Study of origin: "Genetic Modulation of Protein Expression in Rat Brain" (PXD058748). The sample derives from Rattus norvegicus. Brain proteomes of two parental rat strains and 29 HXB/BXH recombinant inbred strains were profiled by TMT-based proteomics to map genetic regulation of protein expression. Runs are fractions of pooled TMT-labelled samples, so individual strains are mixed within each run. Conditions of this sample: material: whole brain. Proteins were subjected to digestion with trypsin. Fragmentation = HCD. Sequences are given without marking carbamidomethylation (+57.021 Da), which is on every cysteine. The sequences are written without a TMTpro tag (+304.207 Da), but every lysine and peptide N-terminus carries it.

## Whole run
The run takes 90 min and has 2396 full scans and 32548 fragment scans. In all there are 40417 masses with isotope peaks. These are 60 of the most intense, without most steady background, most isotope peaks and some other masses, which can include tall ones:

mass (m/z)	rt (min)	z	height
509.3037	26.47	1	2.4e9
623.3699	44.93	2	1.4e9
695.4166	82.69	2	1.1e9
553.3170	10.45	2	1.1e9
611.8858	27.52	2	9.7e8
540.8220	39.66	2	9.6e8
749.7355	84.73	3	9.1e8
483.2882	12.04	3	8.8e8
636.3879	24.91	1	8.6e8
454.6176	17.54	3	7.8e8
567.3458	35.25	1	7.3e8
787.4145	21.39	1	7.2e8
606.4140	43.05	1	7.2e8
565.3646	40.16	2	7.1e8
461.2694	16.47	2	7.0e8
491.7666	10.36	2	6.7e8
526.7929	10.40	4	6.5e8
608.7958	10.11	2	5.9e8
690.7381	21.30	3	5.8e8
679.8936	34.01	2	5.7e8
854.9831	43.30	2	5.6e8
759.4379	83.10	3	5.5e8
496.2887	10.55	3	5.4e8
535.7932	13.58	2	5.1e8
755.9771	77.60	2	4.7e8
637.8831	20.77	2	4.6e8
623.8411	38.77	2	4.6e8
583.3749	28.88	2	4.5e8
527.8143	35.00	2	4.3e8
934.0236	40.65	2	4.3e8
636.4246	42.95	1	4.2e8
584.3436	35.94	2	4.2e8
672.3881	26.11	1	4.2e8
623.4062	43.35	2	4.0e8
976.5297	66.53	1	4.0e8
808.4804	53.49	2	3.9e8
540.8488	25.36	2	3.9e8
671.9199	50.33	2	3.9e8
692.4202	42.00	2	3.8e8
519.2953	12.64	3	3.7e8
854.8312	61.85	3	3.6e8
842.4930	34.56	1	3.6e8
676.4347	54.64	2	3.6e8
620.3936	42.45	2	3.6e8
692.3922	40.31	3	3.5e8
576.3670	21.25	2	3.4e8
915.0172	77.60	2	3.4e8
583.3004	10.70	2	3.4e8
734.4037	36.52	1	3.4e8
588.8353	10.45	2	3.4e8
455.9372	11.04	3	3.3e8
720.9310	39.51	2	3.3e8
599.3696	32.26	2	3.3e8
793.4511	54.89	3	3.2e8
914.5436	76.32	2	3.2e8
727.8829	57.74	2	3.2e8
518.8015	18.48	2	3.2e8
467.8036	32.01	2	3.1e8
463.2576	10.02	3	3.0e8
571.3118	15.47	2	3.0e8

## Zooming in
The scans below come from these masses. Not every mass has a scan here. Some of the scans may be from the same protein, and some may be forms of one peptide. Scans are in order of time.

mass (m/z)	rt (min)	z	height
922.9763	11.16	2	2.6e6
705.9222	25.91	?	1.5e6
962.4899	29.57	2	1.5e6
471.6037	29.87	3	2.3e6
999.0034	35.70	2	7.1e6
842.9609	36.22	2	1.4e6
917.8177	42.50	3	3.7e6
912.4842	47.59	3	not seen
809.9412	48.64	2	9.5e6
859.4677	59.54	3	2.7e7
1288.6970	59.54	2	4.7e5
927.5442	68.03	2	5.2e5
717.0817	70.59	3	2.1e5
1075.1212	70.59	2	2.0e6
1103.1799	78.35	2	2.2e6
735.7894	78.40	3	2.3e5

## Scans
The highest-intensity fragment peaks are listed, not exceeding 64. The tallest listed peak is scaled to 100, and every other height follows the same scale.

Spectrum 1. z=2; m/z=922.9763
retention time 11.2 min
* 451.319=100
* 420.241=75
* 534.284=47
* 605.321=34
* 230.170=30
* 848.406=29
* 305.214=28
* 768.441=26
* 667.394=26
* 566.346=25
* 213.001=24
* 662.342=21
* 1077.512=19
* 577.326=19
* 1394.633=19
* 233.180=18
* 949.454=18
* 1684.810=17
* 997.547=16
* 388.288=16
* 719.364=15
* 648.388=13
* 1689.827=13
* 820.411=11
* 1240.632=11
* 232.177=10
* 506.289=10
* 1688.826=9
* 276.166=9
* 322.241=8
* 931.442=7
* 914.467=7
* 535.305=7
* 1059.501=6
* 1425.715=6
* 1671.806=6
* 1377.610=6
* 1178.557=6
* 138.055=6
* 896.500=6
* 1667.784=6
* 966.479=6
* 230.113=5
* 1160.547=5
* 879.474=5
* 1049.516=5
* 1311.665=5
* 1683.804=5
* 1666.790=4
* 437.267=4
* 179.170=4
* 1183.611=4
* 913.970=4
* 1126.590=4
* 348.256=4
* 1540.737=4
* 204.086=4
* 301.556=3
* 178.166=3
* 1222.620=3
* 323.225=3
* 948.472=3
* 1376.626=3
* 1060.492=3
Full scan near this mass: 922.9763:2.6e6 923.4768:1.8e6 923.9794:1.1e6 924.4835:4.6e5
Hits:
1) DNAGGETQTTDK (0.99)
From: Podoplanin (Pdpn, Q64294)
Ions assigned: 451.319 is y1 | 566.346 is y2 | 667.394 is y3 | 768.441 is y4 | 896.500 is y5 | 997.547 is y6 | 1126.590 is y7 | 1183.611 is y8 | 1240.632 is y9 | 1311.665 is y10 | 1425.715 is y11 | 420.241 is b1 | 534.284 is b2 | 605.321 is b3 | 662.342 is b4 | 719.364 is b5 | 848.406 is b6 | 949.454 is b7 | 1077.512 is b8 | 1178.557 is b9 | 1394.633 is b11 | 879.474 is y5-NH3 | 1222.620 is y9-H2O | 931.442 is b7-H2O | 1059.501 is b8-H2O | 1060.492 is b8-NH3 | 1160.547 is b9-H2O | 1376.626 is b11-H2O | 1377.610 is b11-NH3 | 506.289 is a2 | 577.326 is a3 | 820.411 is a6 | 1049.516 is a8 | 913.970 is precursor-H2O^2+ | 914.467 is precursor-NH3^2+ | 230.113 is internal TQ | 305.214 is whole tag

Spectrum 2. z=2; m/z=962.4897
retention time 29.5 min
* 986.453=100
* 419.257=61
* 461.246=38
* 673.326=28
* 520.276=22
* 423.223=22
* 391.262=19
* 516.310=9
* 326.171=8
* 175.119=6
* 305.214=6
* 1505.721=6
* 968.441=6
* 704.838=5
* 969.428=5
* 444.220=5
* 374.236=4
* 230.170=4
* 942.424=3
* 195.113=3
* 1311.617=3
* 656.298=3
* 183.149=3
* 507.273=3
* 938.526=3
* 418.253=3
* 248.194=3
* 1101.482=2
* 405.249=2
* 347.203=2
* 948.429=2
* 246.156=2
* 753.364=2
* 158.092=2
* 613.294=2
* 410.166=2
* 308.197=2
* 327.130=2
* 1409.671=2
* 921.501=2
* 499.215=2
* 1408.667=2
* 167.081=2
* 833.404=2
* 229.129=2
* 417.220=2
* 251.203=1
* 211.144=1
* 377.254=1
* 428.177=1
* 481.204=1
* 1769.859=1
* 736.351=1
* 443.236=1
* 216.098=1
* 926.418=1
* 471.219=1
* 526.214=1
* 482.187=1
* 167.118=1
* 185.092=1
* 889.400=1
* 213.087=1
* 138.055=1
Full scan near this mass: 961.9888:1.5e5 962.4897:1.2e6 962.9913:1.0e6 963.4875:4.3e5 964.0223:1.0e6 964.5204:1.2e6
Hits:
1) NPPPLDPSEPDNTAR (0.99)
From: Lipoyl synthase, mitochondrial (Lias, Q5XIH4)
Ions assigned: 175.119 is y1 | 246.156 is y2 | 347.203 is y3 | 461.246 is y4 | 673.326 is y6 | 889.400 is y8 | 986.453 is y9 | 1101.482 is y10 | 1311.617 is y12 | 1408.667 is y13 | 704.838 is y13^2+ | 1505.721 is y14 | 753.364 is y14^2+ | 419.257 is b1 | 516.310 is b2 | 938.526 is b6 | 158.092 is y1-NH3 | 229.129 is y2-NH3 | 443.236 is y4-H2O | 444.220 is y4-NH3 | 656.298 is y6-NH3 | 968.441 is y9-H2O | 969.428 is y9-NH3 | 921.501 is b6-NH3 | 391.262 is a1 | 167.081 is internal PS-H2O | 167.118 is internal PP-CO | 183.149 is internal PL-CO | 185.092 is internal PS | 195.113 is internal PP | 211.144 is internal PL | 213.087 is internal DP | 216.098 is internal NT | 308.197 is internal PPL | 326.171 is internal PLD | 327.130 is internal PDN | 405.249 is internal PPPL | 423.223 is internal PPLD | 428.177 is internal PDNT | 499.215 is internal PDNTA | 520.276 is internal PPPLD | 526.214 is internal PSEPD | 305.214 is whole tag | 1409.671 is y13 isotope

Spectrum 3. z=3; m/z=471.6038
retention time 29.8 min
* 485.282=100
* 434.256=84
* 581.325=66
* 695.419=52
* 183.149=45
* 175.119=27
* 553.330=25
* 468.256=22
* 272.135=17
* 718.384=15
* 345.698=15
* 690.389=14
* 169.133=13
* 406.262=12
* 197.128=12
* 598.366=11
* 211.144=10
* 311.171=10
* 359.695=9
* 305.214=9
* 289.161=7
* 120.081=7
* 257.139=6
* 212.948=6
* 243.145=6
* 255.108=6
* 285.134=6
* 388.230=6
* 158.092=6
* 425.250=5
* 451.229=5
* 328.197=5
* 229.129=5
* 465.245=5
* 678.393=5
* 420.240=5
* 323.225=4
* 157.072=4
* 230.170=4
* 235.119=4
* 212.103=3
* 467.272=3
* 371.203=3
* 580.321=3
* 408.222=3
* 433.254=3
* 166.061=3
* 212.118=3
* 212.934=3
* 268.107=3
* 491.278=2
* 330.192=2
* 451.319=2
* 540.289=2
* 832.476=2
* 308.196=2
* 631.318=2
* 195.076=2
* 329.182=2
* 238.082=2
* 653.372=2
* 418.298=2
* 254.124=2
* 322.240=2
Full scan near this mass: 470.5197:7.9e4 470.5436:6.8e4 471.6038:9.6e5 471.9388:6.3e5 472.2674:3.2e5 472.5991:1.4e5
Hits:
1) EFHPLPVNR (0.99)
From: FGGY carbohydrate kinase domain-containing protein (Fggy, F1LSP9)
Ions assigned: 175.119 is y1 | 289.161 is y2 | 388.230 is y3 | 485.282 is y4 | 243.145 is y4^2+ | 598.366 is y5 | 695.419 is y6 | 832.476 is y7 | 434.256 is b1 | 581.325 is b2 | 718.384 is b3 | 359.695 is b3^2+ | 408.222 is b4^2+ | 158.092 is y1-NH3 | 272.135 is y2-NH3 | 371.203 is y3-NH3 | 467.272 is y4-H2O | 468.256 is y4-NH3 | 678.393 is y6-NH3 | 406.262 is a1 | 553.330 is a2 | 690.389 is a3 | 169.133 is internal PV-CO | 183.149 is internal PL-CO | 197.128 is internal PV | 211.144 is internal PL | 235.119 is internal HP | 257.139 is internal FH-CO | 285.134 is internal FH | 308.196 is internal PLP | 311.171 is internal PVN | 120.081 is imm. F | 305.214 is whole tag

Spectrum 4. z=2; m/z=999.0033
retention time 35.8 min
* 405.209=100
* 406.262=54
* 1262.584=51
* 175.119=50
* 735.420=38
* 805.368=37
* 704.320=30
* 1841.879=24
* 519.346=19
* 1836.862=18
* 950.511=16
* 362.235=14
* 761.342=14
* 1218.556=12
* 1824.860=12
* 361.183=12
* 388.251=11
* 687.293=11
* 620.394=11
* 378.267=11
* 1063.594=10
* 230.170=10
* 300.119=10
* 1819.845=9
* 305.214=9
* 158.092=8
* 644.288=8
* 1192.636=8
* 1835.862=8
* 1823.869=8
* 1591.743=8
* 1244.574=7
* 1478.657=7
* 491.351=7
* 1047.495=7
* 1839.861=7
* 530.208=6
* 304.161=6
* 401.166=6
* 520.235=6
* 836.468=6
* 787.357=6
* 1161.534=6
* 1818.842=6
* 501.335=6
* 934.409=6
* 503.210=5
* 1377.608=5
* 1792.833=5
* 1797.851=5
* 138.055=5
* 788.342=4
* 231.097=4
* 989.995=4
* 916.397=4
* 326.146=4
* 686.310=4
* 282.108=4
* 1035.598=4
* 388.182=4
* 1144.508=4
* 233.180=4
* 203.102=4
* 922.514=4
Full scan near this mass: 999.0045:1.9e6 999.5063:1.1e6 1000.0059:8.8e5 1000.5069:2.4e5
Hits:
1) TITDTNLETPSDTER (0.99)
From: CRACD like (Cracdl, A0A8I6AQQ3)
Ions assigned: 175.119 is y1 | 304.161 is y2 | 405.209 is y3 | 520.235 is y4 | 704.320 is y6 | 805.368 is y7 | 934.409 is y8 | 1047.495 is y9 | 1161.534 is y10 | 1262.584 is y11 | 1377.608 is y12 | 1478.657 is y13 | 1591.743 is y14 | 406.262 is b1 | 519.346 is b2 | 620.394 is b3 | 735.420 is b4 | 836.468 is b5 | 950.511 is b6 | 1063.594 is b7 | 1192.636 is b8 | 158.092 is y1-NH3 | 388.182 is y3-NH3 | 503.210 is y4-NH3 | 686.310 is y6-H2O | 687.293 is y6-NH3 | 787.357 is y7-H2O | 788.342 is y7-NH3 | 916.397 is y8-H2O | 1144.508 is y10-NH3 | 1244.574 is y11-H2O | 501.335 is b2-H2O | 378.267 is a1 | 491.351 is a2 | 922.514 is a6 | 1035.598 is a7 | 989.995 is precursor-H2O^2+ | 203.102 is internal ET-CO | 231.097 is internal ET | 282.108 is internal PSD-H2O | 300.119 is internal PSD | 401.166 is internal TPSD | 530.208 is internal PSDTE | 305.214 is whole tag

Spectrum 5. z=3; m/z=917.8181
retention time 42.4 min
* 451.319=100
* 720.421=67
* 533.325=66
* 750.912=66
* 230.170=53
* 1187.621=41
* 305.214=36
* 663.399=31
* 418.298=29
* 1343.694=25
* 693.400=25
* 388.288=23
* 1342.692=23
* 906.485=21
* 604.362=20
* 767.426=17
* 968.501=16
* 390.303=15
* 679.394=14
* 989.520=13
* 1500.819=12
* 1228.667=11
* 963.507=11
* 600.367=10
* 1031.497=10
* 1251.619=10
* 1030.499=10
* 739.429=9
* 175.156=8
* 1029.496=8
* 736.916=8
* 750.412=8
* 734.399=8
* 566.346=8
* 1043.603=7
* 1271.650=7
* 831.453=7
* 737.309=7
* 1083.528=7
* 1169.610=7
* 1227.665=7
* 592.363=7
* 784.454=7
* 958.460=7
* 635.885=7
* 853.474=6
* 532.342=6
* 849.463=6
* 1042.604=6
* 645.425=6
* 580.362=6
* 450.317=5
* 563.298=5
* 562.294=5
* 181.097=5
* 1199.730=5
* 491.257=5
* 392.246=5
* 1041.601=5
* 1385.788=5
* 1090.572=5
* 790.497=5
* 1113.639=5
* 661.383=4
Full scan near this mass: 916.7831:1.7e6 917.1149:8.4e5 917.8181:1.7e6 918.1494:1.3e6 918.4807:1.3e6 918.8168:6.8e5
Hits:
1) LDAYKADDPTM[Oxidation]GEGPDK (0.99)
From: Syntaxin-binding protein 1 (Stxbp1, P61765)
Ions assigned: 451.319 is y1 | 566.346 is y2 | 663.399 is y3 | 720.421 is y4 | 849.463 is y5 | 906.485 is y6 | 1251.619 is y9 | 418.298 is b1 | 533.325 is b2 | 604.362 is b3 | 767.426 is b4 | 1199.730 is b5 | 600.367 is b5^2+ | 635.885 is b6^2+ | 1385.788 is b7 | 693.400 is b7^2+ | 1500.819 is b8 | 750.912 is b8^2+ | 831.453 is y5-H2O | 989.520 is y7-CH4SO | 1090.572 is y8-CH4SO | 1187.621 is y9-CH4SO | 390.303 is a1 | 739.429 is a4 | 734.399 is internal KADD | 305.214 is whole tag

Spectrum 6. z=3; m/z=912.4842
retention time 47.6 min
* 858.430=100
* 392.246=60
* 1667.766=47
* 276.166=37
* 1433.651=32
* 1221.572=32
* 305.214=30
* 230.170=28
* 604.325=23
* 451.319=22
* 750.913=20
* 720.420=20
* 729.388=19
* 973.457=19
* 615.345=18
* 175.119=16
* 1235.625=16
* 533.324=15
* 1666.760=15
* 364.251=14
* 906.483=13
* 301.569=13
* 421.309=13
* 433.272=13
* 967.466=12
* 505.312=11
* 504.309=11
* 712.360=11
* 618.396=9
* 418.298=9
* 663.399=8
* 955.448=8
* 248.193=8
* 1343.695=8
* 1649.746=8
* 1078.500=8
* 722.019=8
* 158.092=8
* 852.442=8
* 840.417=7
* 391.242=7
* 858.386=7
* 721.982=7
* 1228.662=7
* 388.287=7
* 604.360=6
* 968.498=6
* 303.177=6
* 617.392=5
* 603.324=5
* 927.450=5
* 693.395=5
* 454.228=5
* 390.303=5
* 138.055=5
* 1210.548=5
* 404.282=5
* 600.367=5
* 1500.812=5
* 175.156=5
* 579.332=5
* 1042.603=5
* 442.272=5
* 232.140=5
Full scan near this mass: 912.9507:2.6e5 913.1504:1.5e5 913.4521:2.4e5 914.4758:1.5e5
Compared with scan 5, the neutral mass is about 16.00 Da lighter. The peaks in common include scan 5's b5^2+, b7^2+, b8, b8^2+, y1, y3, y4 and y6. Shifted by that mass: that scan's y9 to 1235.625.
Hits:
1) LDAYKADDPTMGEGPDK (0.99)
From: Syntaxin-binding protein 1 (Stxbp1, P61765)
Ions assigned: 451.319 is y1 | 663.399 is y3 | 720.420 is y4 | 906.483 is y6 | 1235.625 is y9 | 418.298 is b1 | 533.324 is b2 | 604.360 is b3 | 600.367 is b5^2+ | 693.395 is b7^2+ | 1500.812 is b8 | 750.913 is b8^2+ | 390.303 is a1 | 305.214 is whole tag

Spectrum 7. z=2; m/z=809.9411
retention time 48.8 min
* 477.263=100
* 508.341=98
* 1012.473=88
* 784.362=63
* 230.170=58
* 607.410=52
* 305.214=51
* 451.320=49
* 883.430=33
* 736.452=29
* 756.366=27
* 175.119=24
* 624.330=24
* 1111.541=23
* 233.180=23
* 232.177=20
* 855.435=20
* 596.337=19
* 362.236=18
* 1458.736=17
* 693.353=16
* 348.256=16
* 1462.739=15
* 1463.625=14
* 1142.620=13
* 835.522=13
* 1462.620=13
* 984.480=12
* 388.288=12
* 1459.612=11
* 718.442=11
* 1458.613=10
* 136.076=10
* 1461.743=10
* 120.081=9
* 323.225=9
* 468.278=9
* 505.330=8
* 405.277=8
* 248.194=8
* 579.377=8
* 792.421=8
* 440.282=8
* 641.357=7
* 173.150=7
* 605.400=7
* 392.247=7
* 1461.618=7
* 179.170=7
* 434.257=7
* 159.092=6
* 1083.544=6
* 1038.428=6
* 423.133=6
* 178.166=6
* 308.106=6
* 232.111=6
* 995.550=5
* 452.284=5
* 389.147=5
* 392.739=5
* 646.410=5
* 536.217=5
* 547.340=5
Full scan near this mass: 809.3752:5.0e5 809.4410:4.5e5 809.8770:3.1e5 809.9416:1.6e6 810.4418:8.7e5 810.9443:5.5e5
Hits:
1) GDFCVEVGK (0.99)
From: Nucleoside diphosphate kinase (Nme3, A6HCY6)
Ions assigned: 451.320 is y1 | 508.341 is y2 | 607.410 is y3 | 736.452 is y4 | 835.522 is y5 | 995.550 is y6 | 1142.620 is y7 | 362.236 is b1 | 477.263 is b2 | 624.330 is b3 | 784.362 is b4 | 883.430 is b5 | 1012.473 is b6 | 1111.541 is b7 | 718.442 is y4-H2O | 596.337 is a3 | 756.366 is a4 | 855.435 is a5 | 984.480 is a6 | 1083.544 is a7 | 308.106 is internal FC | 389.147 is internal CVE | 423.133 is internal DFC | 536.217 is internal FCVE | 120.081 is imm. F | 305.214 is whole tag

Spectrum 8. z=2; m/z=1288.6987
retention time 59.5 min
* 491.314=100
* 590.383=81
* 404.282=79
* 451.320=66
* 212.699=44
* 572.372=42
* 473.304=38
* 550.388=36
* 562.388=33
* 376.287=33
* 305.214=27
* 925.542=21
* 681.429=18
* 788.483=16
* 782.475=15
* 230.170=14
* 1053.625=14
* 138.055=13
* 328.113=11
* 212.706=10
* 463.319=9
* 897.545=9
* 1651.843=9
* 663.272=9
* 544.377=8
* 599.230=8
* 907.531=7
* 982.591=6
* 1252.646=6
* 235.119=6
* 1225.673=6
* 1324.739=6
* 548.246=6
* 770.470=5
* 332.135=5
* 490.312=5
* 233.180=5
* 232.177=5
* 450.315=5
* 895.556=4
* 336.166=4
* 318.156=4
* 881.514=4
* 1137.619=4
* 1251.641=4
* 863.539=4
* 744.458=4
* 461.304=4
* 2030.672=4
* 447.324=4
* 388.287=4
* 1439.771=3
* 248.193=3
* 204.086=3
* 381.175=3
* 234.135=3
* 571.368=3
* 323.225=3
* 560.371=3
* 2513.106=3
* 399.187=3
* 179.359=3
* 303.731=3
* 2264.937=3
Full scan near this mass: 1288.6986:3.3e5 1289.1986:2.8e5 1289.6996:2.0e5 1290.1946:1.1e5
Hits:
1) VSVPTHPDDVGDASLTMVK (0.99)
From: Versican core protein (Fragments) (Vcan, Q9ERB4)
Ions assigned: 451.320 is y1 | 550.388 is y2 | 681.429 is y3 | 782.475 is y4 | 895.556 is y5 | 982.591 is y6 | 1053.625 is y7 | 1225.673 is y9 | 1324.739 is y10 | 1439.771 is y11 | 1651.843 is y13 | 404.282 is b1 | 491.314 is b2 | 590.383 is b3 | 788.483 is b5 | 925.542 is b6 | 1137.619 is b8 | 1252.646 is b9 | 473.304 is b2-H2O | 572.372 is b3-H2O | 770.470 is b5-H2O | 907.531 is b6-H2O | 376.287 is a1 | 463.319 is a2 | 562.388 is a3 | 897.545 is a6 | 235.119 is internal HP | 318.156 is internal PTH-H2O | 328.113 is internal PDD | 336.166 is internal PTH | 548.246 is internal PTHPD | 599.230 is internal PDDVGD | 663.272 is internal PTHPDD | 305.214 is whole tag

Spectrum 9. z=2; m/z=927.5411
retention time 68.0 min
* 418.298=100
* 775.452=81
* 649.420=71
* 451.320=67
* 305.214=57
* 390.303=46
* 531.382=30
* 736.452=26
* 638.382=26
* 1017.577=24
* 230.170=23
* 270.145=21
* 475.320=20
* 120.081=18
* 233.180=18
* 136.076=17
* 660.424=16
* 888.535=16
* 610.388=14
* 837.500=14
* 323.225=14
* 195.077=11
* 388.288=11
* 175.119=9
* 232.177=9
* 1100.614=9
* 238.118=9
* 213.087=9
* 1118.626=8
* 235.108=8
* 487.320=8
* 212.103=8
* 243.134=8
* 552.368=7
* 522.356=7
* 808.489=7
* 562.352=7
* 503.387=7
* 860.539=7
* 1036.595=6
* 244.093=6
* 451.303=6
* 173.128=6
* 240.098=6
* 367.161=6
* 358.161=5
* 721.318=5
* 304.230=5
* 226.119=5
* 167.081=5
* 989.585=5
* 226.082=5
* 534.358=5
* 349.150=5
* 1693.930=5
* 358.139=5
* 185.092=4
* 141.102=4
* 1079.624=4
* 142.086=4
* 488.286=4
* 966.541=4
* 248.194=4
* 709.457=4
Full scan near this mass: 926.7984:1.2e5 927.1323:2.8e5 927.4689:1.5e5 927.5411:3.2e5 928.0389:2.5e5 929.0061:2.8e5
Hits:
1) LLEDLETSPTK (0.99)
From: Versican core protein (Fragments) (Vcan, Q9ERB4)
Ions assigned: 451.320 is y1 | 552.368 is y2 | 649.420 is y3 | 736.452 is y4 | 837.500 is y5 | 966.541 is y6 | 1079.624 is y7 | 418.298 is b1 | 531.382 is b2 | 660.424 is b3 | 775.452 is b4 | 888.535 is b5 | 1017.577 is b6 | 1118.626 is b7 | 534.358 is y2-H2O | 1100.614 is b7-H2O | 390.303 is a1 | 503.387 is a2 | 860.539 is a5 | 989.585 is a6 | 167.081 is internal SP-H2O | 185.092 is internal SP | 243.134 is internal LE | 358.161 is internal LED | 305.214 is whole tag

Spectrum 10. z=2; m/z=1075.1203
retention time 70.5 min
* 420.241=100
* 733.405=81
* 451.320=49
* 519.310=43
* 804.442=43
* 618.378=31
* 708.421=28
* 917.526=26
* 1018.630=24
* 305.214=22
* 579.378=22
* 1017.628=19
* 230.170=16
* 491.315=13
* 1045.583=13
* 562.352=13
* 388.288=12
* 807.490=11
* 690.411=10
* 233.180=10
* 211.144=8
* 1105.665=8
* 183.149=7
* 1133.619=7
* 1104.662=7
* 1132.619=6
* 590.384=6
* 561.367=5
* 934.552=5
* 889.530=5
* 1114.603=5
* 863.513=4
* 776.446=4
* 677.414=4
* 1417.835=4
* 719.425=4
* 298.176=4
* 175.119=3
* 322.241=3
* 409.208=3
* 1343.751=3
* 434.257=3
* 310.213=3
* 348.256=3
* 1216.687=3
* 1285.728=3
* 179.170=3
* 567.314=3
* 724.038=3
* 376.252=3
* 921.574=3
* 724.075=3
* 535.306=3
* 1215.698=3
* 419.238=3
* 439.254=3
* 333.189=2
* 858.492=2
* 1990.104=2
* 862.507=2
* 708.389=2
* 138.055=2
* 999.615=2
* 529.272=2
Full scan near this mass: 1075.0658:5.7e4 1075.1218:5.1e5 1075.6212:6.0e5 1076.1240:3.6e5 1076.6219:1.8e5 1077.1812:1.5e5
Hits:
1) DVVDALQSPLVEQK (0.99)
From: Acyl-coenzyme A thioesterase 1 (Acot1, O88267)
Ions assigned: 451.320 is y1 | 579.378 is y2 | 708.421 is y3 | 807.490 is y4 | 1017.628 is y6 | 1104.662 is y7 | 420.241 is b1 | 519.310 is b2 | 618.378 is b3 | 733.405 is b4 | 804.442 is b5 | 917.526 is b6 | 1045.583 is b7 | 1132.619 is b8 | 561.367 is y2-H2O | 562.352 is y2-NH3 | 690.411 is y3-H2O | 999.615 is y6-H2O | 1215.698 is y8-NH3 | 1114.603 is b8-H2O | 491.315 is a2 | 590.384 is a3 | 776.446 is a5 | 889.530 is a6 | 183.149 is internal PL-CO | 211.144 is internal PL | 298.176 is internal SPL | 310.213 is internal PLV | 439.254 is internal PLVE | 567.314 is internal PLVEQ | 305.214 is whole tag | 1018.630 is y6 isotope | 1105.665 is y7 isotope | 1133.619 is b8 isotope

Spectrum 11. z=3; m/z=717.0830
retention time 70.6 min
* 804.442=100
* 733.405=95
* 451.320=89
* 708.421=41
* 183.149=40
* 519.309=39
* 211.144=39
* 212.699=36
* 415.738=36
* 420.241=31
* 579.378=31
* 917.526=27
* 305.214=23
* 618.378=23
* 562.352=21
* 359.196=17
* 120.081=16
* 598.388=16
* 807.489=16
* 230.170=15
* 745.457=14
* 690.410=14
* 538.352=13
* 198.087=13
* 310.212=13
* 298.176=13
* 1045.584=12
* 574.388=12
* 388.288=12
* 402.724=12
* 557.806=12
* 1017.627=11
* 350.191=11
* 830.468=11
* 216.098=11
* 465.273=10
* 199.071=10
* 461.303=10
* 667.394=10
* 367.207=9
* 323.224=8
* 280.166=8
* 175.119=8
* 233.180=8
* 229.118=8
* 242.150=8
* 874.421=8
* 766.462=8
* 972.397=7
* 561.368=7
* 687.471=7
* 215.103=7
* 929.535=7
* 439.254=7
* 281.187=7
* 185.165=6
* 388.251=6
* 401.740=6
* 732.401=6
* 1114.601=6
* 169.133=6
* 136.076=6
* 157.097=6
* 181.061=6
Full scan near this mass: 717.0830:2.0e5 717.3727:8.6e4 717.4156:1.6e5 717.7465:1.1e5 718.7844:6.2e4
Same neutral mass as scan 10, at another charge and at about the same time. Shared peaks include scan 10's b5, b6, b7, y1, y2, y3, y4 and y6.
Hits:
1) DVVDALQSPLVEQK (0.99)
From: Acyl-coenzyme A thioesterase 1 (Acot1, O88267)
Ions assigned: 451.320 is y1 | 579.378 is y2 | 708.421 is y3 | 807.489 is y4 | 1017.627 is y6 | 420.241 is b1 | 519.309 is b2 | 618.378 is b3 | 733.405 is b4 | 804.442 is b5 | 917.526 is b6 | 1045.584 is b7 | 561.368 is y2-H2O | 562.352 is y2-NH3 | 690.410 is y3-H2O | 1114.601 is b8-H2O | 183.149 is internal PL-CO | 198.087 is internal QS-H2O | 211.144 is internal PL | 215.103 is internal VD | 216.098 is internal QS | 229.118 is internal VE | 242.150 is internal LQ | 280.166 is internal SPL-H2O | 298.176 is internal SPL | 310.212 is internal PLV | 439.254 is internal PLVE | 305.214 is whole tag

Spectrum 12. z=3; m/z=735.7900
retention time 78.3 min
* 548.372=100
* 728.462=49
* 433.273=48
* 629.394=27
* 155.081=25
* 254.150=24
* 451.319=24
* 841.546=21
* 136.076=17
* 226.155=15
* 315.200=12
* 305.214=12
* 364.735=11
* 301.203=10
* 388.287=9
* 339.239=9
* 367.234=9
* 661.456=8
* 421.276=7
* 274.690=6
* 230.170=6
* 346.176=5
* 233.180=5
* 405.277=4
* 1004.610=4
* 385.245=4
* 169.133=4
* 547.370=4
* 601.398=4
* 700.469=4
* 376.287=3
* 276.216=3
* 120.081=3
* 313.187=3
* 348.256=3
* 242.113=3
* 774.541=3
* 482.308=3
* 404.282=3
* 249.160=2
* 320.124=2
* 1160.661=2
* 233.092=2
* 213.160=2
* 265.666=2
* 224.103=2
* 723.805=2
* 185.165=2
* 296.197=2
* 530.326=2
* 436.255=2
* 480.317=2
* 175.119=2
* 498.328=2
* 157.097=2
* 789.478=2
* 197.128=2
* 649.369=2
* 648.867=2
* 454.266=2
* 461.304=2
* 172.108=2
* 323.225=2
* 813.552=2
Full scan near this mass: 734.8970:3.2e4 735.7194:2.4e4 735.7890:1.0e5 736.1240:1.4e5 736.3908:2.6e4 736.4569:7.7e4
Hits:
1) QPVVIYSSPGVLLPK (0.99)
From: Carnitine O-acetyltransferase (Crat, Q704S8)
Ions assigned: 451.319 is y1 | 548.372 is y2 | 274.690 is y2^2+ | 661.456 is y3 | 774.541 is y4 | 433.273 is b1 | 530.326 is b2 | 629.394 is b3 | 728.462 is b4 | 841.546 is b5 | 1004.610 is b6 | 1160.661 is b8-H2O | 405.277 is a1 | 601.398 is a3 | 700.469 is a4 | 813.552 is a5 | 155.081 is internal PG | 157.097 is internal GV | 169.133 is internal PV-CO | 185.165 is internal VI-CO | 197.128 is internal PV | 213.160 is internal VI | 224.103 is internal SPG-H2O | 242.113 is internal SPG | 254.150 is internal PGV | 296.197 is internal PVV | 367.234 is internal PGVL | 480.317 is internal PGVLL | 136.076 is imm. Y | 305.214 is whole tag

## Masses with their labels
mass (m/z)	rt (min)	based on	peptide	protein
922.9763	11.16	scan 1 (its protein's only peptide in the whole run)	DNAGGETQTTDK	Pdpn (rests on one peptide)
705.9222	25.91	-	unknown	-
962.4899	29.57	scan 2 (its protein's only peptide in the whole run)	NPPPLDPSEPDNTAR	Lias (rests on one peptide)
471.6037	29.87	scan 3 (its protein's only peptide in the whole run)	EFHPLPVNR	Fggy (rests on one peptide)
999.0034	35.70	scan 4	TITDTNLETPSDTER	Cracdl
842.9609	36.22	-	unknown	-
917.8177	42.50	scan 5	LDAYKADDPTM[Oxidation]GEGPDK	Stxbp1
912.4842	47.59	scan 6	LDAYKADDPTMGEGPDK	Stxbp1
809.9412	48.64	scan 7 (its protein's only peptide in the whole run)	GDFCVEVGK	Nme3 (rests on one peptide)
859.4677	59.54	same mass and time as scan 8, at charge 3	VSVPTHPDDVGDASLTMVK	Vcan
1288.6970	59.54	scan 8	VSVPTHPDDVGDASLTMVK	Vcan
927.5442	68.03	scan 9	LLEDLETSPTK	Vcan
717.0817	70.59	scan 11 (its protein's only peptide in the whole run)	DVVDALQSPLVEQK	Acot1 (rests on one peptide)
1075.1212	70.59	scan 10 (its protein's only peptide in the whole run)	DVVDALQSPLVEQK	Acot1 (rests on one peptide)
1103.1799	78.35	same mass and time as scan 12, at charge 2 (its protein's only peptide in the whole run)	QPVVIYSSPGVLLPK	Crat (rests on one peptide)
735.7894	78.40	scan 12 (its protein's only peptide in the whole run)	QPVVIYSSPGVLLPK	Crat (rests on one peptide)

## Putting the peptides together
- Scans 8 and 9: 2 peptides of Versican core protein (Fragments) (Vcan, Q9ERB4). These scans cover residues 101-119 and 2260-2270 of its 2738 residues.